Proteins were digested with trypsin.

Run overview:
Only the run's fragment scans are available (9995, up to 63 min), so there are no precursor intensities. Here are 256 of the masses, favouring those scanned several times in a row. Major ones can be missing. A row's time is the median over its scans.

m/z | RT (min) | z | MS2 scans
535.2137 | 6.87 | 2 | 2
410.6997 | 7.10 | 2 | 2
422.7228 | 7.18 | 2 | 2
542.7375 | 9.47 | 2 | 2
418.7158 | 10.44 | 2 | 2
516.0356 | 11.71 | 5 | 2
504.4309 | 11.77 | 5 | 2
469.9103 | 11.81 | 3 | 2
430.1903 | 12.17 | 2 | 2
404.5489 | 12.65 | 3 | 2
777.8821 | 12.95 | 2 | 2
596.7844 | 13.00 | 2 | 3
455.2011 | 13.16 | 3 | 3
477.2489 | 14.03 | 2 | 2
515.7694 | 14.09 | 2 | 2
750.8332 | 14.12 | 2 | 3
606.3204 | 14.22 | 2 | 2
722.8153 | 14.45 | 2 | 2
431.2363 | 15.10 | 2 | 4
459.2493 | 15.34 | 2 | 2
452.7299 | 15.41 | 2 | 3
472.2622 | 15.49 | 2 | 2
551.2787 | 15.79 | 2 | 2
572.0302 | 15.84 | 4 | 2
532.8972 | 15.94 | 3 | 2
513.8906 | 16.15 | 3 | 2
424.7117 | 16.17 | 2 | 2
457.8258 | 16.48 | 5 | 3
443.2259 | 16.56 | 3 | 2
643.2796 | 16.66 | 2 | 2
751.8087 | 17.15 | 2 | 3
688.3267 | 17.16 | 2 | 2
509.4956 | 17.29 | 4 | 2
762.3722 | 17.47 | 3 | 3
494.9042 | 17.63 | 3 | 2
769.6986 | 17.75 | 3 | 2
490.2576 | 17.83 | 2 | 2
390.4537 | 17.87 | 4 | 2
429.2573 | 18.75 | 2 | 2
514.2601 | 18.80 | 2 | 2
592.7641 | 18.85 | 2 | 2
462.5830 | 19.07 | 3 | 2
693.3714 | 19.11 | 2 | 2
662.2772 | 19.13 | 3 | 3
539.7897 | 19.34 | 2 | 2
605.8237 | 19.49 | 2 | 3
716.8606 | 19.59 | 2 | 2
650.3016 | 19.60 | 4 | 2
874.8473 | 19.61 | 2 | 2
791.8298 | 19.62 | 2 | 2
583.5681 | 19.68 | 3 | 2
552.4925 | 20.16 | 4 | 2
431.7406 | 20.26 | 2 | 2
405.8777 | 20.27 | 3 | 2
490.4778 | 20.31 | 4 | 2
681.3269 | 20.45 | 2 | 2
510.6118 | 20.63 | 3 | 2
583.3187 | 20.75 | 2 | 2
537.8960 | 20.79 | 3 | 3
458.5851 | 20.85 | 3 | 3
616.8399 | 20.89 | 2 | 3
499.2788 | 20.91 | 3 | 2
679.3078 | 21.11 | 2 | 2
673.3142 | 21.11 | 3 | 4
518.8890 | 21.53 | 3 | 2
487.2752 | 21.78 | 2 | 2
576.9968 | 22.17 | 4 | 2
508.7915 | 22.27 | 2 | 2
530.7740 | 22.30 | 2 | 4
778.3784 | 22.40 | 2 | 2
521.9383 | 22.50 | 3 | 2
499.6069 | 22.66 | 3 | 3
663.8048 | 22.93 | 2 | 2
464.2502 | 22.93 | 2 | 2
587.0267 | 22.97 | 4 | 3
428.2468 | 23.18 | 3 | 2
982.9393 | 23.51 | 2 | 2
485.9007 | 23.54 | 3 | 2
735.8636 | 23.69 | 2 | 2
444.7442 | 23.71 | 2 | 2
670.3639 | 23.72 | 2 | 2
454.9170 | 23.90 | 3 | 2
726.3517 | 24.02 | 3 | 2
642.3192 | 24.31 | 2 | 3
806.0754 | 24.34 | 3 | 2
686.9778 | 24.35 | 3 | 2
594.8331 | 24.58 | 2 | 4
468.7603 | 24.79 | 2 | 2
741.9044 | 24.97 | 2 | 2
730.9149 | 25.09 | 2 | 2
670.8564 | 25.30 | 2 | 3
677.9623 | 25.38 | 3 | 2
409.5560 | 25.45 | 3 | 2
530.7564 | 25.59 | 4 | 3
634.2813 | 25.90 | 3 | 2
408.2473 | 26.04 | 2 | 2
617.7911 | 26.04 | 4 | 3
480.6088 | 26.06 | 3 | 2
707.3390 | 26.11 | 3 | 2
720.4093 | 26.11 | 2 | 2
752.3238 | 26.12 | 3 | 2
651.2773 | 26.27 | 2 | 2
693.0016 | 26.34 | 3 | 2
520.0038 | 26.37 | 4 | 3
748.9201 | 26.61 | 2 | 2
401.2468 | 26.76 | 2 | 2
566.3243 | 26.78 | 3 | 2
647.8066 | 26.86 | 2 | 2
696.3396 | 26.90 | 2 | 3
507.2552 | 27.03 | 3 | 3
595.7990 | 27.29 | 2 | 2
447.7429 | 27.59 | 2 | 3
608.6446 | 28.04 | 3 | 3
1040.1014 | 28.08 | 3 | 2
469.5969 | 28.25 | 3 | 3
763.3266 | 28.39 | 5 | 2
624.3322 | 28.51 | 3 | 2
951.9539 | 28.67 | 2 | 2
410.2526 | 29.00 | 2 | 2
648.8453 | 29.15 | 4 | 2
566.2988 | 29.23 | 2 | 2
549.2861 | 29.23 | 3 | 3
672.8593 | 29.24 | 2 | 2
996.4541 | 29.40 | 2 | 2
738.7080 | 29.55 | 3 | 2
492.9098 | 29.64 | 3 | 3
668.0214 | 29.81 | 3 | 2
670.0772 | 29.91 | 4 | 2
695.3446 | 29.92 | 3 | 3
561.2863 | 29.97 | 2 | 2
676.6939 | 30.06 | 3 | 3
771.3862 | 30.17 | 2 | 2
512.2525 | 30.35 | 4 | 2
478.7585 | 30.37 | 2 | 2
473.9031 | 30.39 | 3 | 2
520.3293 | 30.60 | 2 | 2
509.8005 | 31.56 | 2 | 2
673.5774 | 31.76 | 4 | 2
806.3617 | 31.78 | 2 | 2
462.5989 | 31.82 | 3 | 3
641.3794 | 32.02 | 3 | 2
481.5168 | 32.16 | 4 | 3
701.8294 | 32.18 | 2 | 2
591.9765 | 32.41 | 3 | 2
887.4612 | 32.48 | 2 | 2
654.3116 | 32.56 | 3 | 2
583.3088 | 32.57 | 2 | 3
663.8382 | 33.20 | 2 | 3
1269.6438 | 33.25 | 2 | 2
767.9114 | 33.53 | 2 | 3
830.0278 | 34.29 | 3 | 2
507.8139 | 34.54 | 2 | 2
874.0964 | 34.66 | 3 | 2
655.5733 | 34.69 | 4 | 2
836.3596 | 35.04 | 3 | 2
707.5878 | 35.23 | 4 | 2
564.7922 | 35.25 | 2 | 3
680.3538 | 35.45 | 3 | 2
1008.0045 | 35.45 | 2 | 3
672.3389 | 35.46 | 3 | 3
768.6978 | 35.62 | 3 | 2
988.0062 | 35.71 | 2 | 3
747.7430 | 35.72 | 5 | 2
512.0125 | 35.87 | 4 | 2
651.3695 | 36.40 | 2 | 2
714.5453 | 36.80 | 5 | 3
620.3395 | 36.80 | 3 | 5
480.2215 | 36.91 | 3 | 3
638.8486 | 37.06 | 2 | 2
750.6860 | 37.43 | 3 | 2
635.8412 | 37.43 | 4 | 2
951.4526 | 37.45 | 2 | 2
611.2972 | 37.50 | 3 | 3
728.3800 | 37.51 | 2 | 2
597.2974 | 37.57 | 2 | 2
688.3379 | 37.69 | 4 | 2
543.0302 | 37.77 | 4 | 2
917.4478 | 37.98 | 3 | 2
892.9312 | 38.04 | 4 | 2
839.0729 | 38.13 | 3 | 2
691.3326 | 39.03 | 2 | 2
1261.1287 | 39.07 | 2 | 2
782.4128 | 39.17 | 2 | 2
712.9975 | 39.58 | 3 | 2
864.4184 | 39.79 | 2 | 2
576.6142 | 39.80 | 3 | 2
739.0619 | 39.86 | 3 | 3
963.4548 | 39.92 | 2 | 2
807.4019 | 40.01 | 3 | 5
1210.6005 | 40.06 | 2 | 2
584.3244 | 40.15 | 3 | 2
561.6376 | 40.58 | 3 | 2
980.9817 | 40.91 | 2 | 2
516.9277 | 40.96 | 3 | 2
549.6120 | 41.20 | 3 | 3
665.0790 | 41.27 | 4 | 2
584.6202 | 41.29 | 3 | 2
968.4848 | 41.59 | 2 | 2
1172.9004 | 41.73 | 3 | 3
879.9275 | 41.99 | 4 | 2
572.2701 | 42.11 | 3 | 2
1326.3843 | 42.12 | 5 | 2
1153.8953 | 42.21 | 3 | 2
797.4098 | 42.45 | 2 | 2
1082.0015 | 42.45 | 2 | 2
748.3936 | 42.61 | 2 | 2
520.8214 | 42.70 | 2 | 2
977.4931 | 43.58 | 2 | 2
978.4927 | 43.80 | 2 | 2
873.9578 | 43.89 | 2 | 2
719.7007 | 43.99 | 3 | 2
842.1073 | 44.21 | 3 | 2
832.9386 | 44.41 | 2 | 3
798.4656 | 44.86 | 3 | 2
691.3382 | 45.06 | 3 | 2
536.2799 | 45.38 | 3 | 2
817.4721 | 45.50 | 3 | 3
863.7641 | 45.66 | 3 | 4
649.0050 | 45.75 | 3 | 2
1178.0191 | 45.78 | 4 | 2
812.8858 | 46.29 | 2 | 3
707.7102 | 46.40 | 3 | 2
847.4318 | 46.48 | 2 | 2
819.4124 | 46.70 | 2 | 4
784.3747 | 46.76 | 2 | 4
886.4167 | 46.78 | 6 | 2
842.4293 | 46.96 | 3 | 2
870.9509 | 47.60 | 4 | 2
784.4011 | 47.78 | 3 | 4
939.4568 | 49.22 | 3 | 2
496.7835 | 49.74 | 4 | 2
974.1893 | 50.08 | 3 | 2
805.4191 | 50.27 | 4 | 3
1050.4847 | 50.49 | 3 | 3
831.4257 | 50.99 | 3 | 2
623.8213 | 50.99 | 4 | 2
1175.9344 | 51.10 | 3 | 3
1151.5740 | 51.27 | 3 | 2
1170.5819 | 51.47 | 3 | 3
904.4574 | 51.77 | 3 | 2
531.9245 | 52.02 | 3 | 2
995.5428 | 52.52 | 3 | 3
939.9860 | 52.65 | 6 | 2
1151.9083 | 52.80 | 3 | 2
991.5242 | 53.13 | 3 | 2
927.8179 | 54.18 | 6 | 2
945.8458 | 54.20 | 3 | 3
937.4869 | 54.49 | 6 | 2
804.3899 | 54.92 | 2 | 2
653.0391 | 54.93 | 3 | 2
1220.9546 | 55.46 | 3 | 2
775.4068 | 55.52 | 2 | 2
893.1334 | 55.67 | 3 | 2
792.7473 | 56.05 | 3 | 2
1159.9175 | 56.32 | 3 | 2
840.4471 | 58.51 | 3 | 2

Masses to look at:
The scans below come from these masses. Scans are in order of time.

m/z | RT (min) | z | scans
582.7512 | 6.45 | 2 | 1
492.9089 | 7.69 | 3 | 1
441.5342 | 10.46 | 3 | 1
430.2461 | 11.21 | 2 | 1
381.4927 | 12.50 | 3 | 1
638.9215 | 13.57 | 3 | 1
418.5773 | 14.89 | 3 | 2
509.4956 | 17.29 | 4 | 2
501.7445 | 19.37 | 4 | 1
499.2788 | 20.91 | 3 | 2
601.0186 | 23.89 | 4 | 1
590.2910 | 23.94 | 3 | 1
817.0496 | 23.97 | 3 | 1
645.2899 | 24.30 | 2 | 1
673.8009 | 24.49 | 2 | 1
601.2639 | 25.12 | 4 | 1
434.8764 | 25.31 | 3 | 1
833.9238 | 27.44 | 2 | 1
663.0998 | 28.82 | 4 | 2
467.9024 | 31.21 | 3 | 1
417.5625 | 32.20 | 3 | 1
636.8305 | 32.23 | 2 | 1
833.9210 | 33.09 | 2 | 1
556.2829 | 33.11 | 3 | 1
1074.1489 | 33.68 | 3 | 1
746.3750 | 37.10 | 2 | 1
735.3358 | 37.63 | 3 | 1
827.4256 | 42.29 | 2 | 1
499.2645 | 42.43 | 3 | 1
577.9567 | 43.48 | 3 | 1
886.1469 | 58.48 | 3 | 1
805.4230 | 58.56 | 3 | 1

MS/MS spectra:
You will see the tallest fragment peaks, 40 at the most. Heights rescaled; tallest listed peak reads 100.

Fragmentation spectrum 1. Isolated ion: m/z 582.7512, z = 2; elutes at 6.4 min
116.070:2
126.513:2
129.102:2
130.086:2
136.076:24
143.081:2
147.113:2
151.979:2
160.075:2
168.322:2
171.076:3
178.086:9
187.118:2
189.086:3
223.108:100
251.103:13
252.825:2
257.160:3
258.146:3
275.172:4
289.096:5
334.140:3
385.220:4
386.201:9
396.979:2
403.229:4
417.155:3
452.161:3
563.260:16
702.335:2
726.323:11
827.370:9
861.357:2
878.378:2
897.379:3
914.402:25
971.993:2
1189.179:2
Interpretation: SYSTYC[Carbamidomethyl]QQK
How sure: secure, 99%
Peaks accounted for:
- y1, 147.113
- y2, 275.172
- y3, 403.229
- y4, 563.260
- y5, 726.323
- y6, 827.370
- y7, 914.402
- b2, 251.103
- y1-H2O, 129.102
- y1-NH3, 130.086
- y2-H2O, 257.160
- y2-NH3, 258.146
- y3-H2O, 385.220
- y3-NH3, 386.201
- y7-NH3, 897.379
- a2, 223.108
- internal-ST-H2O, 171.076
- internal-ST, 189.086
- internal-C[Carbamidomethyl]Q, 289.096
- internal-C[Carbamidomethyl]QQ, 417.155
- internal-YC[Carbamidomethyl]Q, 452.161
- imm Y, 136.076

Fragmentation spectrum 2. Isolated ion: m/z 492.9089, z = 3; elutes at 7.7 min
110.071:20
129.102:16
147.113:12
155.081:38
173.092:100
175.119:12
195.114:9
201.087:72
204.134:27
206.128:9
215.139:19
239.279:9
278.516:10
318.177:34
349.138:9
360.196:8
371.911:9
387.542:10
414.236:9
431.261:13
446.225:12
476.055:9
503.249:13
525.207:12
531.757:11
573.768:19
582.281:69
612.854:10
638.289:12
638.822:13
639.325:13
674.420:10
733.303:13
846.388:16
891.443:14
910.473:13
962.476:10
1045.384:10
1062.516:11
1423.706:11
Interpretation: AEITGNHDAHLNGK
How sure: secure, 99%
Peaks accounted for:
- y1, 147.113
- y2, 204.134
- y3, 318.177
- y4, 431.261
- y8, 891.443
- y8²⁺, 446.225
- y9²⁺, 503.249
- y10, 1062.516
- y10²⁺, 531.757
- y11²⁺, 582.281
- y12²⁺, 638.822
- b2, 201.087
- y1-H2O, 129.102
- y4-NH3, 414.236
- y11-NH3²⁺, 573.768
- a2, 173.092
- internal-IT, 215.139
- imm H, 110.071
- y12²⁺ isotope, 639.325

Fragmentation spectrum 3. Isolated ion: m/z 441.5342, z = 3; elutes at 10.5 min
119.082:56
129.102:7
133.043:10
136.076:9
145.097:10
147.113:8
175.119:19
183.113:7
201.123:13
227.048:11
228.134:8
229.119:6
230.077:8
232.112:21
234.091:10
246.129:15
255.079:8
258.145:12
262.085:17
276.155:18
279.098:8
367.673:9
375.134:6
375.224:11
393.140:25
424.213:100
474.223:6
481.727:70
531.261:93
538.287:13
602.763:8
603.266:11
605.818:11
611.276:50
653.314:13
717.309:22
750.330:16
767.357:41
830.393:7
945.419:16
Interpretation: TC[Carbamidomethyl]VDINEC[Carbamidomethyl]RR
How sure: secure, 99%
Peaks accounted for:
- y1, 175.119
- y3²⁺, 246.129
- y5²⁺, 367.673
- y6²⁺, 424.213
- y7²⁺, 481.727
- y8²⁺, 531.261
- y9²⁺, 611.276
- b2, 262.085
- y3-NH3, 474.223
- y4-NH3, 603.266
- y5-NH3, 717.309
- y6-NH3, 830.393
- y7-NH3, 945.419
- y9-NH3²⁺, 602.763
- a2, 234.091
- internal-DI-CO, 201.123
- internal-IN, 228.134
- internal-DI, 229.119
- internal-C[Carbamidomethyl]VD, 375.134
- imm C(cam), 133.043

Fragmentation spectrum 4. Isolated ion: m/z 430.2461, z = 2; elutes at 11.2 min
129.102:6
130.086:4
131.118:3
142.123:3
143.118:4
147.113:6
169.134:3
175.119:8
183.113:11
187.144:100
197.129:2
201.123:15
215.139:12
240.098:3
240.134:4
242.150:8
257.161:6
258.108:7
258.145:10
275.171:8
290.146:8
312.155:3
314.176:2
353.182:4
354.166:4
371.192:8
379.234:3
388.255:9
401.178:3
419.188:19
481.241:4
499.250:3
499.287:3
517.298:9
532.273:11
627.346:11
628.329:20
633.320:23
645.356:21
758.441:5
Interpretation: TLQELQK
How sure: secure, 99%
Peaks accounted for:
- y1, 147.113
- y2, 275.171
- y3, 388.255
- y4, 517.298
- y5, 645.356
- y6, 758.441
- b2, 215.139
- y1-H2O, 129.102
- y1-NH3, 130.086
- y2-H2O, 257.161
- y2-NH3, 258.145
- y4-H2O, 499.287
- y5-H2O, 627.346
- y5-NH3, 628.329
- y5-H2O²⁺, 314.176
- b2-H2O, 197.129
- a2, 187.144
- internal-QE-H2O, 240.098
- internal-LQ, 242.150
- internal-QE, 258.108
- internal-LQE-H2O, 353.182
- internal-LQE, 371.192
- internal-QELQ, 499.250

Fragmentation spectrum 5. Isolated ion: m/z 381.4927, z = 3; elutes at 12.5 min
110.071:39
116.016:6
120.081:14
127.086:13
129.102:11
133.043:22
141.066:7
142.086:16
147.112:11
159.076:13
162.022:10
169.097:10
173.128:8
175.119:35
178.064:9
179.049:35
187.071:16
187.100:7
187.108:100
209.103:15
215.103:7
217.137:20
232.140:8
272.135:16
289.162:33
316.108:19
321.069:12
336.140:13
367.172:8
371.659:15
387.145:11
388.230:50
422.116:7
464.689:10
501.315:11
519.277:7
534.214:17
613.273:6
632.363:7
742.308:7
Interpretation: DVGEAHFAHC[Carbamidomethyl]
How sure: secure, 99%
Peaks accounted for:
- y1, 179.049
- y2, 316.108
- y3, 387.145
- y4, 534.214
- y5²⁺, 336.140
- y6, 742.308
- y6²⁺, 371.659
- y8²⁺, 464.689
- b2, 215.103
- a2, 187.108
- internal-GE-CO, 159.076
- internal-GE, 187.071
- internal-AH, 209.103
- imm H, 110.071
- imm F, 120.081
- imm C(cam), 133.043

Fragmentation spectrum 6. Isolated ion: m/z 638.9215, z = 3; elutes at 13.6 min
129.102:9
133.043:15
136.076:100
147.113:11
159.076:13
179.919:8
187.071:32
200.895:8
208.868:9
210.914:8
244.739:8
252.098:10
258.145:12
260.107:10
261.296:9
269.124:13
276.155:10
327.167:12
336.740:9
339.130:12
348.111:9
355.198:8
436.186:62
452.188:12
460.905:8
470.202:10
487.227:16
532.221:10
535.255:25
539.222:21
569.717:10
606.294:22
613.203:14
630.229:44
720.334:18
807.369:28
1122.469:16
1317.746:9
Interpretation: [Carbamidomethyl]-NPSNC[Carbamidomethyl]YGEESNAVC[Carbamidomethyl]EK
How sure: favoured, 65%
Other contenders: anything else, outside chance, 35%
Peaks accounted for:
- y1, 147.113
- y2, 276.155
- y3, 436.186
- y4, 535.255
- y5, 606.294
- y6, 720.334
- y7, 807.369
- y10, 1122.469
- b2, 269.124
- b4, 470.202
- b5, 630.229
- y1-H2O, 129.102
- y2-H2O, 258.145
- b2-NH3, 252.098
- b3-NH3, 339.130
- b4-H2O, 452.188
- b5-NH3, 613.203
- internal-GE-CO, 159.076
- internal-GE, 187.071
- internal-VC[Carbamidomethyl], 260.107
- imm C(cam), 133.043
- imm Y, 136.076

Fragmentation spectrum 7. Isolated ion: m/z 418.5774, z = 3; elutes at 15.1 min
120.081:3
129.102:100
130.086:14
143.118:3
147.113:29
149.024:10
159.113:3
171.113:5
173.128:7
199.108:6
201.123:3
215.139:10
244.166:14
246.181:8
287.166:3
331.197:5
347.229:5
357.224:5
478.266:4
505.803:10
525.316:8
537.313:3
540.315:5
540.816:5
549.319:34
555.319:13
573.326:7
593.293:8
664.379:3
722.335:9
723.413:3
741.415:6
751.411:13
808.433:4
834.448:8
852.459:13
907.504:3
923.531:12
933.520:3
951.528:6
Interpretation: [Carbamidomethyl]-VSIRPAPETVK
How sure: probable, 90%
Peaks accounted for:
- y1, 147.113
- y2, 246.181
- y3, 347.229
- y5, 573.326
- y5²⁺, 287.166
- y7, 741.415
- y9²⁺, 505.803
- y10²⁺, 549.319
- b8, 907.504
- y1-NH3, 130.086
- y5-H2O, 555.319
- y10-H2O²⁺, 540.315
- b6-NH3, 664.379
- a1, 129.102
- internal-SI-CO, 173.128
- internal-SI, 201.123
- internal-SIR, 357.224
- y10-H2O²⁺ isotope, 540.816

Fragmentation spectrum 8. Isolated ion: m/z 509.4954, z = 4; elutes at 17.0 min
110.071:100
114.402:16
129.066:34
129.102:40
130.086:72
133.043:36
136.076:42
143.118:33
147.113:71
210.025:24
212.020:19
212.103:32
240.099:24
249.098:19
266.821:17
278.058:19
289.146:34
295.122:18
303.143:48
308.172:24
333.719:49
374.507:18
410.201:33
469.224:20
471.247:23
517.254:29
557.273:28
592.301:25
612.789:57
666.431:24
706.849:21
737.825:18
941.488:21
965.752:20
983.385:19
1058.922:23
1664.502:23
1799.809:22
Interpretation: QQTQHAVEGDC[Carbamidomethyl]DIH[Carbamidomethyl]VLK
How sure: outside chance, 35%
Other contenders: anything else, favoured, 65%
Peaks accounted for:
- y1, 147.113
- y5, 666.431
- y5²⁺, 333.719
- y7, 941.488
- y7²⁺, 471.247
- y9²⁺, 557.273
- y12²⁺, 706.849
- y13³⁺, 517.254
- y1-H2O, 129.102
- y1-NH3, 130.086
- y10-H2O²⁺, 612.789
- b2-NH3, 240.099
- b5-H2O²⁺, 303.143
- internal-IH[Carbamidomethyl], 308.172
- imm H, 110.071
- imm C(cam), 133.043

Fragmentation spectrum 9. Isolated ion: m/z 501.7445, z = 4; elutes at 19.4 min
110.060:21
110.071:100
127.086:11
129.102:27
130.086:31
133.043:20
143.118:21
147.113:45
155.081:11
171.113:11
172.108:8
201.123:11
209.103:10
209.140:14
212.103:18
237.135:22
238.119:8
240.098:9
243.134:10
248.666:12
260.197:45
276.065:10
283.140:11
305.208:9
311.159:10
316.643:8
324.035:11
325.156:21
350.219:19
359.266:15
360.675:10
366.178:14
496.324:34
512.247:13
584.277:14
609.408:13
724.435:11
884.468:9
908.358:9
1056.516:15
Interpretation: [Delta:H(2)C(2)]-QQTQHAVEGDC[Carbamidomethyl]DIHVLK
How sure: probable, 90%
Peaks accounted for:
- y1, 147.113
- y2, 260.197
- y3, 359.266
- y4, 496.324
- y4²⁺, 248.666
- y5, 609.408
- y5²⁺, 305.208
- y6, 724.435
- y7, 884.468
- y9, 1056.516
- b1, 155.081
- b2, 283.140
- b4, 512.247
- b5²⁺, 325.156
- b6²⁺, 360.675
- y1-H2O, 129.102
- y1-NH3, 130.086
- y10-H2O²⁺, 584.277
- b3-H2O, 366.178
- b5-NH3²⁺, 316.643
- a1, 127.086
- internal-AV-CO, 143.118
- internal-AV, 171.113
- internal-HA, 209.103
- internal-HV-CO, 209.140
- internal-HV, 237.135
- internal-DC[Carbamidomethyl], 276.065
- internal-IHV, 350.219
- imm H, 110.071
- imm C(cam), 133.043

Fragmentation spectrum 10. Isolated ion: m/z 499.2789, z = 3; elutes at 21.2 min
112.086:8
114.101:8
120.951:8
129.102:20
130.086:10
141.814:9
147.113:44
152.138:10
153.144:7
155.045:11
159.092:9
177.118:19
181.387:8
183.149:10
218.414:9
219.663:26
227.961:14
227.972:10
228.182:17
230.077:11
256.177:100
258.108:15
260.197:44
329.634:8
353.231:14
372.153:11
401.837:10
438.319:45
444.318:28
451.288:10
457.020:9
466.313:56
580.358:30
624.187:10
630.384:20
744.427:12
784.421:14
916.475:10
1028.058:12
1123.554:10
Interpretation: RVPINDGNGEAILK
How sure: secure, 99%
Peaks accounted for:
- y1, 147.113
- y2, 260.197
- y4, 444.318
- y6, 630.384
- y7, 744.427
- y9, 916.475
- b2, 256.177
- b3, 353.231
- b3²⁺, 177.118
- b4, 466.313
- b5, 580.358
- b11, 1123.554
- y1-H2O, 129.102
- y1-NH3, 130.086
- y8-NH3, 784.421
- a2, 228.182
- a4, 438.319
- internal-ND, 230.077
- internal-GEA, 258.108
- internal-NGEA, 372.153
- imm R-NH3, 112.086

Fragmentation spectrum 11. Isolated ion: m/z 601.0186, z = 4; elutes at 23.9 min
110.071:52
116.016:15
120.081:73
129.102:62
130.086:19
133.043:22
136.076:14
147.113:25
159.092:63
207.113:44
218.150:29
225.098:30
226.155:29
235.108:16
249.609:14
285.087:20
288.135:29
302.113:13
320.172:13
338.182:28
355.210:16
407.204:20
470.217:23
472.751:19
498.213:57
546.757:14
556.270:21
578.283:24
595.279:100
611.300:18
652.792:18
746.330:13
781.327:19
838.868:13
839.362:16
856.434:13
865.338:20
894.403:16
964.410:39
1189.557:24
Interpretation: HSIC[Carbamidomethyl]INGEWDPKVDC[Carbamidomethyl]NEEAK
How sure: secure, 99%
Peaks accounted for:
- y1, 147.113
- y2, 218.150
- y7, 865.338
- y8, 964.410
- y9²⁺, 546.757
- y10, 1189.557
- y10²⁺, 595.279
- y11²⁺, 652.792
- y14²⁺, 838.868
- b2, 225.098
- b3, 338.182
- b4, 498.213
- b4²⁺, 249.609
- b5, 611.300
- y1-H2O, 129.102
- y1-NH3, 130.086
- b3-H2O, 320.172
- a4, 470.217
- internal-PK, 226.155
- internal-WD, 302.113
- imm H, 110.071
- imm C(cam), 133.043
- imm W, 159.092
- y14²⁺ isotope, 839.362

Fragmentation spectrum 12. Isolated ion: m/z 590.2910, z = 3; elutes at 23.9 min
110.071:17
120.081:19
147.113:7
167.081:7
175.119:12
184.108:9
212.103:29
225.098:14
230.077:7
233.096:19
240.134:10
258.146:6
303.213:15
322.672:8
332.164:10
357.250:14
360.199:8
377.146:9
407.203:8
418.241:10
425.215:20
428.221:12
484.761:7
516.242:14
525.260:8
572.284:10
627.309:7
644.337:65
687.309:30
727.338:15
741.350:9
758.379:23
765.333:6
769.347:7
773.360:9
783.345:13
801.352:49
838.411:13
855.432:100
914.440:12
Interpretation: HSTVFDNLPNPEDRK
How sure: secure, 99%
Peaks accounted for:
- y1, 147.113
- y2, 303.213
- y3, 418.241
- y5, 644.337
- y5²⁺, 322.672
- y6, 758.379
- y7, 855.432
- y7²⁺, 428.221
- y8²⁺, 484.761
- b2, 225.098
- b4, 425.215
- b5, 572.284
- b6, 687.309
- b7, 801.352
- b8, 914.440
- y5-NH3, 627.309
- y6-NH3, 741.350
- y7-NH3, 838.411
- b4-H2O, 407.203
- b7-H2O, 783.345
- a7, 773.360
- internal-PN-CO, 184.108
- internal-PN, 212.103
- internal-DN, 230.077
- internal-FDN, 377.146
- imm H, 110.071
- imm F, 120.081

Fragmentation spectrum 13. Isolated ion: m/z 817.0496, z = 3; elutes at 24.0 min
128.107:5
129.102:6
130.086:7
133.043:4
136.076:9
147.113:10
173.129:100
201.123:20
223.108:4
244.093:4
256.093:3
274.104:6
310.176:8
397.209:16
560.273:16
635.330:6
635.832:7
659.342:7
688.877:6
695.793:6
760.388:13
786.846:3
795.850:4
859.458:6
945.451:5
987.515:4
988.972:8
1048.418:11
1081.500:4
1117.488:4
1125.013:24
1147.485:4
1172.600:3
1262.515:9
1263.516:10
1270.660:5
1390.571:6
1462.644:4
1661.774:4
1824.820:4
Interpretation: SISGESGERTEDVDQVTVYSYK
How sure: probable, 90%
Peaks accounted for:
- y1, 147.113
- y2, 310.176
- y3, 397.209
- y4, 560.273
- y5, 659.342
- y6, 760.388
- y7, 859.458
- y8, 987.515
- y19²⁺, 1081.500
- y20²⁺, 1125.013
- b2, 201.123
- b14, 1462.644
- b15²⁺, 795.850
- y1-H2O, 129.102
- y1-NH3, 130.086
- b15-H2O²⁺, 786.846
- a2, 173.129
- internal-DQ, 244.093
- internal-SGE-H2O, 256.093
- internal-SGE, 274.104
- imm Y, 136.076

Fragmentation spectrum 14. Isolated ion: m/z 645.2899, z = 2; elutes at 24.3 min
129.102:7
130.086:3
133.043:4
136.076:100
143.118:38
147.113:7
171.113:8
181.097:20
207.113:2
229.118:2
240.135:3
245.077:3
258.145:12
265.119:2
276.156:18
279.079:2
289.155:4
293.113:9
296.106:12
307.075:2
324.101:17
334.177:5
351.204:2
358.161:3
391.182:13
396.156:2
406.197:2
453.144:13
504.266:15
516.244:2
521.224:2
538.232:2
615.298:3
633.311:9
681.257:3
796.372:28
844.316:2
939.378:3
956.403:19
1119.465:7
Interpretation: GLYC[Carbamidomethyl]YELDEK
How sure: secure, 99%
Peaks accounted for:
- y1, 147.113
- y2, 276.156
- y3, 391.182
- y4, 504.266
- y5, 633.311
- y6, 796.372
- y7, 956.403
- y8, 1119.465
- b2, 171.113
- b3, 334.177
- y1-H2O, 129.102
- y1-NH3, 130.086
- y2-H2O, 258.145
- y5-H2O, 615.298
- y7-NH3, 939.378
- a2, 143.118
- internal-LD, 229.118
- internal-DE, 245.077
- internal-YE-CO, 265.119
- internal-YE, 293.113
- internal-YC[Carbamidomethyl]-CO, 296.106
- internal-YC[Carbamidomethyl], 324.101
- internal-ELD, 358.161
- internal-YEL, 406.197
- internal-C[Carbamidomethyl]YE, 453.144
- internal-YELD, 521.224
- imm C(cam), 133.043
- imm Y, 136.076

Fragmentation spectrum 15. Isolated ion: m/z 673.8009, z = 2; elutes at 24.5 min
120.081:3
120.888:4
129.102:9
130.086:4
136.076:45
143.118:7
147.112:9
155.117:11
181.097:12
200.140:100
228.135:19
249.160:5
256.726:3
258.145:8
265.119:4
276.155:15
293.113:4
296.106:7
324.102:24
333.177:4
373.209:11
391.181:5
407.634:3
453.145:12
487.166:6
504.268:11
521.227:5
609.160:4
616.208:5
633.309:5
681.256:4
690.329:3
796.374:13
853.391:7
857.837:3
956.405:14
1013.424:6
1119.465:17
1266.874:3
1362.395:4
Compared with scan 14, this peptide measures about 57.02 Da heavier. The peaks in common include that scan's y1, y2, y3, y4, y5, y6 and y8. Shifted by that mass: that scan's b2 to 228.135.
Interpretation: [Carbamidomethyl]-GLYC[Carbamidomethyl]YELDEK
How sure: favoured, 75%
Other contenders: anything else, outside chance, 25%
Peaks accounted for:
- y1, 147.112
- y2, 276.155
- y3, 391.181
- y4, 504.268
- y5, 633.309
- y6, 796.374
- y8, 1119.465
- b2, 228.135
- b7, 956.405
- y1-H2O, 129.102
- y1-NH3, 130.086
- y2-H2O, 258.145
- a2, 200.140
- internal-YE-CO, 265.119
- internal-YE, 293.113
- internal-YC[Carbamidomethyl]-CO, 296.106
- internal-YC[Carbamidomethyl], 324.102
- internal-C[Carbamidomethyl]YE, 453.145
- internal-YC[Carbamidomethyl]Y, 487.166
- internal-YELD, 521.227
- internal-YC[Carbamidomethyl]YE, 616.208
- imm Y, 136.076

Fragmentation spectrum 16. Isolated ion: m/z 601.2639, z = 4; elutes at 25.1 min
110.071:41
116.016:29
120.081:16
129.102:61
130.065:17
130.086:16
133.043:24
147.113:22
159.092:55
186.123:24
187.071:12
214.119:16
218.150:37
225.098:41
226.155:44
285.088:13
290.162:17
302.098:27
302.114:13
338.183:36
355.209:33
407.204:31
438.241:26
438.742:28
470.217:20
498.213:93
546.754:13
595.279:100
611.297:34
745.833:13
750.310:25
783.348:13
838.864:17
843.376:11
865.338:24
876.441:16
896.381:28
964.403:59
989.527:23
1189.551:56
Compared with scan 11, the neutral mass is about 0.98 Da heavier. Shared peaks include that scan's y1, y2, y7, y8, y9²⁺, y10, y10²⁺ and y14²⁺.
Interpretation: HSIC[Carbamidomethyl]IN[Deamidated]GEWDPKVDC[Carbamidomethyl]NEEAK
How sure: secure, 99%
Peaks accounted for:
- y1, 147.113
- y2, 218.150
- y6, 750.310
- y7, 865.338
- y8, 964.403
- y9²⁺, 546.754
- y10, 1189.551
- y10²⁺, 595.279
- y12²⁺, 745.833
- y14²⁺, 838.864
- y15²⁺, 896.381
- b2, 225.098
- b3, 338.183
- b4, 498.213
- b5, 611.297
- b7, 783.348
- y1-H2O, 129.102
- y1-NH3, 130.086
- a4, 470.217
- internal-GE, 187.071
- internal-PK, 226.155
- internal-N[Deamidated]GE, 302.098
- internal-WD, 302.114
- imm H, 110.071
- imm C(cam), 133.043
- imm W, 159.092

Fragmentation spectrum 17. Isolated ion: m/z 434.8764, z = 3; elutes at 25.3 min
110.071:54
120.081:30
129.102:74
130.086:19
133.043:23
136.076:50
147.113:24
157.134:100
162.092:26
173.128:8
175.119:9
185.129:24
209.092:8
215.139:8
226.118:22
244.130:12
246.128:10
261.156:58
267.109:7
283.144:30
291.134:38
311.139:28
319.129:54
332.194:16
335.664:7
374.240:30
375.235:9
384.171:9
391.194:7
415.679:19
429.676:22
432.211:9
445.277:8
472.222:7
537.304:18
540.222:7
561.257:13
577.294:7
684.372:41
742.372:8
Interpretation: [Delta:H(2)C(2)]-YEIEHC[Carbamidomethyl]LANK
How sure: probable, 90%
Peaks accounted for:
- y1, 147.113
- y2, 261.156
- y3, 332.194
- y4, 445.277
- y6, 742.372
- b2, 319.129
- b3, 432.211
- b4, 561.257
- b6²⁺, 429.676
- y1-H2O, 129.102
- y1-NH3, 130.086
- y2-NH3, 244.130
- a1, 162.092
- a2, 291.134
- internal-LA-CO, 157.134
- internal-LA, 185.129
- internal-EH, 267.109
- internal-IEHC[Carbamidomethyl], 540.222
- imm H, 110.071
- imm C(cam), 133.043
- imm Y, 136.076

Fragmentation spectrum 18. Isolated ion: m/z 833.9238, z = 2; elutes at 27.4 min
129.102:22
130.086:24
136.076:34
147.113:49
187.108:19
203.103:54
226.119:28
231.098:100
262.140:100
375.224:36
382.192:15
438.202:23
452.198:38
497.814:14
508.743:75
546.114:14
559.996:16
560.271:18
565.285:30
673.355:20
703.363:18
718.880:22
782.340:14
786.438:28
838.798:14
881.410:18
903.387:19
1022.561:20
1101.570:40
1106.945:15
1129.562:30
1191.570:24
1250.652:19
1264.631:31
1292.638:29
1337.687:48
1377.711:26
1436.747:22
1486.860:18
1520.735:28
Interpretation: no confident match

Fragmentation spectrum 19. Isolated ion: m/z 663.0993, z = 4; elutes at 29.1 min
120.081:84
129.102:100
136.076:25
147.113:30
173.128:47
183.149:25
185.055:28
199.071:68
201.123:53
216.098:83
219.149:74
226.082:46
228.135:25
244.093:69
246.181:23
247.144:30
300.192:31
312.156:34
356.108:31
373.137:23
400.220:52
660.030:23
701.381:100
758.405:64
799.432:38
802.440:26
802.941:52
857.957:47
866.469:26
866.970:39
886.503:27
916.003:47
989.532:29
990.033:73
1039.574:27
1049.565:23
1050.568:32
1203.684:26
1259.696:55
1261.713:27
Interpretation: NEESLVFVQTDKPIYKPE[Carbamidomethyl]QTVK
How sure: uncertain, 40%
Other contenders: NEESLVFVQTDKPIYK[Carbamidomethyl]PEQTVK, outside chance, 30%; anything else, outside chance, 30%
Localization is not certain.
Fragments explained for the leading candidate:
- y1, 147.113
- y2, 246.181
- y6, 758.405
- y7, 886.503
- y8, 1049.565
- y10, 1259.696
- y13²⁺, 802.440
- y14²⁺, 866.469
- y15²⁺, 916.003
- y16²⁺, 989.532
- y16³⁺, 660.030
- b2, 244.093
- b3, 373.137
- y1-H2O, 129.102
- y14-NH3²⁺, 857.957
- b2-H2O, 226.082
- b3-NH3, 356.108
- a2, 216.098
- internal-SL-CO, 173.128
- internal-SL, 201.123
- internal-VF-CO, 219.149
- internal-VQ, 228.135
- internal-VF, 247.144
- internal-SLV, 300.192
- imm F, 120.081
- imm Y, 136.076
- y14²⁺ isotope, 866.970

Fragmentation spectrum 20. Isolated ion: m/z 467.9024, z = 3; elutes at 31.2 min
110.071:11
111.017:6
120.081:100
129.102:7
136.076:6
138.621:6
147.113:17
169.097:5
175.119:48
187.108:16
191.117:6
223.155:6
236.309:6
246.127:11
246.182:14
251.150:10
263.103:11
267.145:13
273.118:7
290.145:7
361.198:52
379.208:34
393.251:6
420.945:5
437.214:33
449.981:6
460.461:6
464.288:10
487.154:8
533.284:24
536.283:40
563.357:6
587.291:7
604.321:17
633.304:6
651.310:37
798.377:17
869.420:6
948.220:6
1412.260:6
Interpretation: HIQPGAFDVFDR
How sure: secure, 99%
Peaks accounted for:
- y1, 175.119
- y2, 290.145
- y3, 437.214
- y4, 536.283
- y5, 651.310
- y6, 798.377
- y7, 869.420
- b2, 251.150
- b3, 379.208
- b5, 533.284
- b5²⁺, 267.145
- b6, 604.321
- y2-NH3, 273.118
- y5-H2O, 633.304
- b3-H2O, 361.198
- b6-NH3, 587.291
- a2, 223.155
- internal-FD, 263.103
- imm H, 110.071
- imm F, 120.081

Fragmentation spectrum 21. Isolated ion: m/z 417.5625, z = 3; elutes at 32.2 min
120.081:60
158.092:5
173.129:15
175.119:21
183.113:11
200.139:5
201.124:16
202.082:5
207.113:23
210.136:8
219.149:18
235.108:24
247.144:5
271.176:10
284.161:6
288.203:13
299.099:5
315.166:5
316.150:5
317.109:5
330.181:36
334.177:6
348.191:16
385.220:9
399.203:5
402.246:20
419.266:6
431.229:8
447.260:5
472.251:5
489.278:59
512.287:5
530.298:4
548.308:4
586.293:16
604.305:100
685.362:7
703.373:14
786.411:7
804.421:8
Interpretation: LSFVTVDSNLR
How sure: secure, 99%
Peaks accounted for:
- y1, 175.119
- y2, 288.203
- y3, 402.246
- y4, 489.278
- y5, 604.305
- y6, 703.373
- y7, 804.421
- b2, 201.124
- b3, 348.191
- b4, 447.260
- b5, 548.308
- y1-NH3, 158.092
- y2-NH3, 271.176
- y3-NH3, 385.220
- y4-NH3, 472.251
- y5-H2O, 586.293
- y6-H2O, 685.362
- y7-H2O, 786.411
- b2-H2O, 183.113
- b3-H2O, 330.181
- b5-H2O, 530.298
- a2, 173.129
- a4, 419.266
- internal-SN, 202.082
- internal-SF-CO, 207.113
- internal-FV-CO, 219.149
- internal-SF, 235.108
- internal-FV, 247.144
- internal-DSN-H2O, 299.099
- internal-SNL, 315.166
- internal-TVD, 316.150
- internal-DSN, 317.109
- internal-SFV, 334.177
- imm F, 120.081

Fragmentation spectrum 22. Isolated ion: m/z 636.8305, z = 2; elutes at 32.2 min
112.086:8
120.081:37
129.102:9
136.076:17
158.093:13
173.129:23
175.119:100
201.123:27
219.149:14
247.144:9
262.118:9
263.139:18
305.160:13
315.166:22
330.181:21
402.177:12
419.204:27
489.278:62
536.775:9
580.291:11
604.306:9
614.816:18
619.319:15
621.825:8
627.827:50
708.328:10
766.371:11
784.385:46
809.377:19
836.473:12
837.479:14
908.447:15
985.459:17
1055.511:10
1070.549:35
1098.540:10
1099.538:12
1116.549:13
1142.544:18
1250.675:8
Against scan 21, this peptide measures about 21.98 Da heavier. Shared peaks include that scan's b2, y1 and y4.
Interpretation: LSFVTVDSNLR and a sodium ion in place of a proton (+21.982 Da), position not fixed by the fragments
How sure: probable, 90%
Peaks accounted for:
- y1, 175.119
- y4, 489.278
- y9²⁺, 536.775
- y10²⁺, 580.291
- b2, 201.123
- b7, 784.385
- b9, 985.459
- b10, 1098.540
- y1-NH3, 158.093
- y6-NH3, 708.328
- y7-NH3, 809.377
- y8-NH3, 908.447
- y9-NH3, 1055.511
- y10-NH3, 1142.544
- b3-H2O, 330.181
- b7-H2O, 766.371
- a2, 173.129
- a10, 1070.549
- precursor-H2O²⁺, 627.827
- internal-FV-CO, 219.149
- internal-FV, 247.144
- internal-SNL, 315.166
- imm R-NH3, 112.086
- imm F, 120.081
- b10 isotope, 1099.538

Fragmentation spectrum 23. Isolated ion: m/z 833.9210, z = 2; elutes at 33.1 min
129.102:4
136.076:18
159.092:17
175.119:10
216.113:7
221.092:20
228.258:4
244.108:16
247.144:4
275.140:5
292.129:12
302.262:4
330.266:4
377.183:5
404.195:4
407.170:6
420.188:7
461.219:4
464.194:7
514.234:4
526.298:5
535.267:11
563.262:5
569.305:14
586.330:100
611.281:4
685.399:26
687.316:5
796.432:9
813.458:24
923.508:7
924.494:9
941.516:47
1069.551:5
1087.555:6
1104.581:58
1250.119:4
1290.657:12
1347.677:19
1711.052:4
Interpretation: YGVGWYQQVPGSGLR
How sure: secure, 99%
Peaks accounted for:
- y1, 175.119
- y6, 586.330
- y7, 685.399
- y8, 813.458
- y9, 941.516
- y10, 1104.581
- y11, 1290.657
- y12, 1347.677
- b2, 221.092
- b4, 377.183
- b5, 563.262
- y6-NH3, 569.305
- y8-NH3, 796.432
- y9-H2O, 923.508
- y9-NH3, 924.494
- y10-NH3, 1087.555
- a5, 535.267
- internal-GW-CO, 216.113
- internal-GW, 244.108
- internal-YQ, 292.129
- internal-GWY, 407.170
- internal-YQQ, 420.188
- imm Y, 136.076
- imm W, 159.092

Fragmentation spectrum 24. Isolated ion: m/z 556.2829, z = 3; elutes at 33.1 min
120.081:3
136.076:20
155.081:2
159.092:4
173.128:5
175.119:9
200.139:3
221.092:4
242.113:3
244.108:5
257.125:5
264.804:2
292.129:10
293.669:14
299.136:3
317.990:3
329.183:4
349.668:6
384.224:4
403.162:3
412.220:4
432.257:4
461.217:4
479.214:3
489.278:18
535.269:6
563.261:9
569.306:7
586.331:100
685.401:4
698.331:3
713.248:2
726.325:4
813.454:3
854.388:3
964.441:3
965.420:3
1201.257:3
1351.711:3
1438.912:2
Same neutral mass as scan 23, in a different charge state and at about the same time. Shared peaks include that scan's b2, b5, y1, y6, y7 and y8.
Interpretation: YGVGWYQQVPGSGLR
How sure: secure, 99%
Peaks accounted for:
- y1, 175.119
- y4, 432.257
- y5, 489.278
- y6, 586.331
- y6²⁺, 293.669
- y7, 685.401
- y8, 813.454
- b2, 221.092
- b5, 563.261
- b6, 726.325
- b7, 854.388
- y6-NH3, 569.306
- b8-NH3, 965.420
- a5, 535.269
- a6, 698.331
- internal-PG, 155.081
- internal-PGS, 242.113
- internal-GW, 244.108
- internal-QQ, 257.125
- internal-YQ, 292.129
- internal-PGSG, 299.136
- internal-PGSGL, 412.220
- imm Y, 136.076
- imm W, 159.092

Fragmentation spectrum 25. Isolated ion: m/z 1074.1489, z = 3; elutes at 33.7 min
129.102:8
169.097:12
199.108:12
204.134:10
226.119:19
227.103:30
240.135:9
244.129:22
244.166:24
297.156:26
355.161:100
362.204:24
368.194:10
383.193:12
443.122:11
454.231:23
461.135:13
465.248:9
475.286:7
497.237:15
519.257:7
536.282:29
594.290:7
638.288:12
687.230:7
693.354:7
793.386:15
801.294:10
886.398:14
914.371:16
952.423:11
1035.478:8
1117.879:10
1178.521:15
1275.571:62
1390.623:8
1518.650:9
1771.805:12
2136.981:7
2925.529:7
Interpretation: C[Pyro-carbamidomethyl]SETPEQVPAAPQAPGVENPPEADC[Carbamidomethyl]MIGTGK
How sure: outside chance, 35%
Other contenders: anything else, favoured, 65%
Peaks accounted for:
- y2, 204.134
- y4, 362.204
- y5, 475.286
- y9, 952.423
- y11, 1178.521
- y12, 1275.571
- y12²⁺, 638.288
- y14, 1518.650
- y17, 1771.805
- y17²⁺, 886.398
- b4, 461.135
- b6, 687.230
- y1-H2O, 129.102
- b4-H2O, 443.122
- internal-APG, 226.119
- internal-PAA, 240.135
- internal-APQ, 297.156
- internal-PEQ, 355.161
- internal-AAPQ, 368.194
- internal-PGVE, 383.193
- internal-PEQV, 454.231
- internal-PAAPQ, 465.248
- internal-PGVEN, 497.237
- internal-PAAPQA, 536.282
- internal-PGVENP, 594.290

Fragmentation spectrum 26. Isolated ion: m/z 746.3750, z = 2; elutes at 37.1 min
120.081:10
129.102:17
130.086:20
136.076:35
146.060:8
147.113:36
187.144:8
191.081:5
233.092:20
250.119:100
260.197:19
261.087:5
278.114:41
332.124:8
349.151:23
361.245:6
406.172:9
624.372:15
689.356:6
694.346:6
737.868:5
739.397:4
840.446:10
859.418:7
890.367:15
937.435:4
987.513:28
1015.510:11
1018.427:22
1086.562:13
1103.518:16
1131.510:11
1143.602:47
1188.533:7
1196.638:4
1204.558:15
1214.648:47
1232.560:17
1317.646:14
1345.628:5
Interpretation: NYAGVFTDAGLTLK with a sodium ion in place of a proton (+21.982 Da); the site is not settled
How sure: probable, 90%
Peaks accounted for:
- y1, 147.113
- y2, 260.197
- y3, 361.245
- y7, 739.397
- y8, 840.446
- y9, 987.513
- y11, 1143.602
- y12, 1214.648
- y13²⁺, 689.356
- b2, 278.114
- b3, 349.151
- b4, 406.172
- b8, 890.367
- b10, 1018.427
- b11, 1131.510
- b12, 1232.560
- y1-H2O, 129.102
- y1-NH3, 130.086
- y12-H2O, 1196.638
- b2-NH3, 261.087
- b3-NH3, 332.124
- a2, 250.119
- a11, 1103.518
- a12, 1204.558
- precursor-NH3²⁺, 737.868
- imm F, 120.081
- imm Y, 136.076

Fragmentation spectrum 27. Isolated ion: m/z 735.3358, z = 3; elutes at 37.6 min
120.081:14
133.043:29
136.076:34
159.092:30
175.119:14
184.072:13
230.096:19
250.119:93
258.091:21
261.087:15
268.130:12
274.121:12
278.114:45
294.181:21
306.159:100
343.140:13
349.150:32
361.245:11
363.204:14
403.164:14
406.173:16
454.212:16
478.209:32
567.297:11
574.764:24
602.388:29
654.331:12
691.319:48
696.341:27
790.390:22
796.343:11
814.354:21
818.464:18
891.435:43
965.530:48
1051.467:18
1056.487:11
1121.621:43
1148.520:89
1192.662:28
Interpretation: WSSPPVC[Carbamidomethyl]LEPC[Carbamidomethyl]TVNVGDMR
How sure: secure, 99%
Peaks accounted for:
- y1, 175.119
- y2, 306.159
- y4, 478.209
- y6, 691.319
- y7, 790.390
- y8, 891.435
- y9, 1051.467
- y10, 1148.520
- y10²⁺, 574.764
- b2, 274.121
- b6, 654.331
- b7, 814.354
- b9, 1056.487
- b3-H2O, 343.140
- b7-H2O, 796.343
- internal-PC[Carbamidomethyl]-CO, 230.096
- internal-PC[Carbamidomethyl], 258.091
- internal-PPV, 294.181
- internal-C[Carbamidomethyl]LE, 403.164
- internal-PPVC[Carbamidomethyl], 454.212
- internal-PPVC[Carbamidomethyl]L, 567.297
- internal-PPVC[Carbamidomethyl]LE, 696.341
- imm C(cam), 133.043
- imm W, 159.092
Likely also present: NYAGVFTDAGLTLK, 2+, precursor 735.38. Ions: b2 278.114, b3 349.150, y3 361.245, b4 406.173, y6 602.388, y8 818.464, y9 965.530, y11 1121.621, y12 1192.662

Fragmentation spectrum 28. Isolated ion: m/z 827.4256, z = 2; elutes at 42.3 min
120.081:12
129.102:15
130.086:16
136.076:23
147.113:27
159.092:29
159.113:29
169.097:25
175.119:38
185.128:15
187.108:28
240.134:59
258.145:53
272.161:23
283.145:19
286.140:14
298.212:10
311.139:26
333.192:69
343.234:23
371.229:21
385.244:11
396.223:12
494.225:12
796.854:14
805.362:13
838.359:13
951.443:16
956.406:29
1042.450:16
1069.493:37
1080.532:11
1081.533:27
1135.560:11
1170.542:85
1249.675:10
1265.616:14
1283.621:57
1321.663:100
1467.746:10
Interpretation: VSALLTLAEQTGDWK with a sodium ion in place of a proton (+21.982 Da); the site is not settled
How sure: probable, 90%
Peaks accounted for:
- y1, 147.113
- y2, 333.192
- y8, 956.406
- y9, 1069.493
- y10, 1170.542
- y11, 1283.621
- y13, 1467.746
- b2, 187.108
- b3, 258.145
- b4, 371.229
- b13, 1321.663
- y1-H2O, 129.102
- y1-NH3, 130.086
- y11-H2O, 1265.616
- b2-H2O, 169.097
- b3-H2O, 240.134
- a2, 159.113
- a4, 343.234
- internal-AL, 185.128
- internal-SAL, 272.161
- internal-ALL, 298.212
- internal-SALL, 385.244
- imm W, 159.092

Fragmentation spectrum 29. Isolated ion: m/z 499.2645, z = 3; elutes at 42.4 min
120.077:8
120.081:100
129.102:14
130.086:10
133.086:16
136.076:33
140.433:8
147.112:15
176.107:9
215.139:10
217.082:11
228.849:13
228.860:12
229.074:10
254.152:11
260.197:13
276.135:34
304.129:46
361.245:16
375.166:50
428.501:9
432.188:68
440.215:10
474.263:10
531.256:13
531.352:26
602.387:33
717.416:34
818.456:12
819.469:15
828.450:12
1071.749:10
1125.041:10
Relative to scan 26, the neutral mass is about 4.04 Da heavier. The peaks in common include scan 26's y1, y2 and y3.
Interpretation: [Delta:H(2)C(2)]-NYAGVFTDAGLTLK
How sure: probable, 90%
Peaks accounted for:
- y1, 147.112
- y2, 260.197
- y3, 361.245
- y5, 531.352
- y6, 602.387
- y7, 717.416
- y8, 818.456
- b2, 304.129
- b3, 375.166
- b4, 432.188
- b5, 531.256
- y1-H2O, 129.102
- y1-NH3, 130.086
- y9-H2O²⁺, 474.263
- a2, 276.135
- internal-LT, 215.139
- internal-TD, 217.082
- imm F, 120.081
- imm Y, 136.076

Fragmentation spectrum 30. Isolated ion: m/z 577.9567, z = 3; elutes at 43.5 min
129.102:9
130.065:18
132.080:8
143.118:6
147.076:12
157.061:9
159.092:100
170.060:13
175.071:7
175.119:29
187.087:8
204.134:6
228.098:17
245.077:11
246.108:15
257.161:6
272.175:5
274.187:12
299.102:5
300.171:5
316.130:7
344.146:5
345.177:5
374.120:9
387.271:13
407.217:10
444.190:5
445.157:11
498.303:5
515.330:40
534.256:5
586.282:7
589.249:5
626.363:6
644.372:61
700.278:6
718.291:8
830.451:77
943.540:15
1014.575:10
Interpretation: SSAVDEEALWEQLVR
How sure: secure, 99%
Peaks accounted for:
- y1, 175.119
- y2, 274.187
- y3, 387.271
- y4, 515.330
- y5, 644.372
- y6, 830.451
- y7, 943.540
- y8, 1014.575
- b2, 175.071
- b3, 246.108
- b4, 345.177
- b6, 589.249
- b7, 718.291
- y2-NH3, 257.161
- y4-NH3, 498.303
- y5-H2O, 626.363
- y6-NH3²⁺, 407.217
- b2-H2O, 157.061
- b3-H2O, 228.098
- b7-H2O, 700.278
- a2, 147.076
- internal-DE, 245.077
- internal-LW-CO, 272.175
- internal-LW, 300.171
- internal-WE, 316.130
- internal-VDE, 344.146
- internal-DEE, 374.120
- internal-WEQ, 444.190
- internal-DEEA, 445.157
- imm W, 159.092

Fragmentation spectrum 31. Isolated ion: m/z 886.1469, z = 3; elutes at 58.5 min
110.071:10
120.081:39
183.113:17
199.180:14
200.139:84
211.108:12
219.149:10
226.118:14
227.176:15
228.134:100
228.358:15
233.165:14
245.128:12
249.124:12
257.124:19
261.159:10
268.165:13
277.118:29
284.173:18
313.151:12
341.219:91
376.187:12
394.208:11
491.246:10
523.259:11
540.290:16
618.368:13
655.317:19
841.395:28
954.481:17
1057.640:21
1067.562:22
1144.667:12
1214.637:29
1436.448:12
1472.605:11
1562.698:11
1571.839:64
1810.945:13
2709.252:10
Interpretation: NLLLFEVQQPFLFLLWDQQHK
How sure: secure, 99%
Peaks accounted for:
- y2, 284.173
- y4, 540.290
- y5, 655.317
- y6, 841.395
- y7, 954.481
- y8, 1067.562
- y9, 1214.637
- y12, 1571.839
- b2, 228.134
- b3, 341.219
- y4-NH3, 523.259
- y14-NH3, 1810.945
- b2-NH3, 211.108
- a2, 200.139
- internal-LL-CO, 199.180
- internal-QP, 226.118
- internal-LL, 227.176
- internal-LF-CO, 233.165
- internal-PF, 245.128
- internal-FE-CO, 249.124
- internal-QQ, 257.124
- internal-LF, 261.159
- internal-FE, 277.118
- internal-FEV, 376.187
- internal-PFLFL, 618.368
- imm H, 110.071
- imm F, 120.081

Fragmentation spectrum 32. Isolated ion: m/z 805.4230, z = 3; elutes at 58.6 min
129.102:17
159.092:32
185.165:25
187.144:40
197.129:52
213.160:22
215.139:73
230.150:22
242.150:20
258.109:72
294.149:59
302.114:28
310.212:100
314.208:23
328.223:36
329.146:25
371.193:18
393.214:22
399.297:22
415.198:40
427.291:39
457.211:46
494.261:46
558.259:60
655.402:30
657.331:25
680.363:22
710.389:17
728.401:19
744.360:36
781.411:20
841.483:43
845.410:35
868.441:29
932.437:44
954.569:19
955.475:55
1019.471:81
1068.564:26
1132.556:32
Interpretation: ITLVLDWLQEALSSTSVTYM[Oxidation]K
How sure: secure, 99%
Peaks accounted for:
- y2, 294.149
- y3, 457.211
- y4, 558.259
- y5, 657.331
- y6, 744.360
- y7, 845.410
- y8, 932.437
- y9, 1019.471
- y10, 1132.556
- b2, 215.139
- b3, 328.223
- b4, 427.291
- b6, 655.402
- b7, 841.483
- b8, 954.569
- y1-H2O, 129.102
- y2-CH4SO, 230.150
- y3-CH4SO, 393.214
- y4-CH4SO, 494.261
- y6-CH4SO, 680.363
- y7-CH4SO, 781.411
- y8-CH4SO, 868.441
- y9-CH4SO, 955.475
- y10-CH4SO, 1068.564
- b2-H2O, 197.129
- b3-H2O, 310.212
- a2, 187.144
- a4, 399.297
- internal-LV-CO, 185.165
- internal-LV, 213.160
- internal-LQ, 242.150
- internal-QE, 258.109
- internal-DW, 302.114
- internal-TLV, 314.208
- internal-QEA, 329.146
- internal-LQE, 371.193
- internal-LDW, 415.198
- imm W, 159.092

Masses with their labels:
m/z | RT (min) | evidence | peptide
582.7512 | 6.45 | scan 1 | SYSTYC[Carbamidomethyl]QQK
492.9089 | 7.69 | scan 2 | AEITGNHDAHLNGK
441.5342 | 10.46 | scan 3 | TC[Carbamidomethyl]VDINEC[Carbamidomethyl]RR
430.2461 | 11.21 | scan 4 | TLQELQK
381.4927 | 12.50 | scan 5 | DVGEAHFAHC[Carbamidomethyl]
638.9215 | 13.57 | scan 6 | [Carbamidomethyl]-NPSNC[Carbamidomethyl]YGEESNAVC[Carbamidomethyl]EK (uncertain)
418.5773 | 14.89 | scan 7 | [Carbamidomethyl]-VSIRPAPETVK
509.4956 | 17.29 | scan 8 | QQTQHAVEGDC[Carbamidomethyl]DIH[Carbamidomethyl]VLK (only a guess)
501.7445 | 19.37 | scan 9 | [Delta:H(2)C(2)]-QQTQHAVEGDC[Carbamidomethyl]DIHVLK
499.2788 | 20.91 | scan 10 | RVPINDGNGEAILK
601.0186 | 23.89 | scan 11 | HSIC[Carbamidomethyl]INGEWDPKVDC[Carbamidomethyl]NEEAK
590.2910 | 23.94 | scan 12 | HSTVFDNLPNPEDRK
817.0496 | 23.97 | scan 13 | SISGESGERTEDVDQVTVYSYK
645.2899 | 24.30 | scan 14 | GLYC[Carbamidomethyl]YELDEK
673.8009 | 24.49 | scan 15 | [Carbamidomethyl]-GLYC[Carbamidomethyl]YELDEK (uncertain)
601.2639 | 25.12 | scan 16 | HSIC[Carbamidomethyl]IN[Deamidated]GEWDPKVDC[Carbamidomethyl]NEEAK
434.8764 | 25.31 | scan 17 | [Delta:H(2)C(2)]-YEIEHC[Carbamidomethyl]LANK
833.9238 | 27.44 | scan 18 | unassigned
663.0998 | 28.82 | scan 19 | NEESLVFVQTDKPIYKPE[Carbamidomethyl]QTVK (only a guess)
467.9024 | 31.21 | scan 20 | HIQPGAFDVFDR
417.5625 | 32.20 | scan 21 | LSFVTVDSNLR
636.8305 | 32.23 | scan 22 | LSFVTVDSNLR with a sodium ion in place of a proton (+21.982 Da) (unlocalised)
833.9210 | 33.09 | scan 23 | YGVGWYQQVPGSGLR
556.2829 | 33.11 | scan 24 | YGVGWYQQVPGSGLR
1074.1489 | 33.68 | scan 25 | C[Pyro-carbamidomethyl]SETPEQVPAAPQAPGVENPPEADC[Carbamidomethyl]MIGTGK (only a guess)
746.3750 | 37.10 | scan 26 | NYAGVFTDAGLTLK with a sodium ion in place of a proton (+21.982 Da); the site is not settled
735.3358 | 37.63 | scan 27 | WSSPPVC[Carbamidomethyl]LEPC[Carbamidomethyl]TVNVGDMR
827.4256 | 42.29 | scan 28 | VSALLTLAEQTGDWK + a sodium ion in place of a proton (+21.982 Da) (site open)
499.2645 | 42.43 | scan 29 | [Delta:H(2)C(2)]-NYAGVFTDAGLTLK
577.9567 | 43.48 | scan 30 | SSAVDEEALWEQLVR
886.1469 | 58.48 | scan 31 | NLLLFEVQQPFLFLLWDQQHK
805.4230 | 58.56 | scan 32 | ITLVLDWLQEALSSTSVTYM[Oxidation]K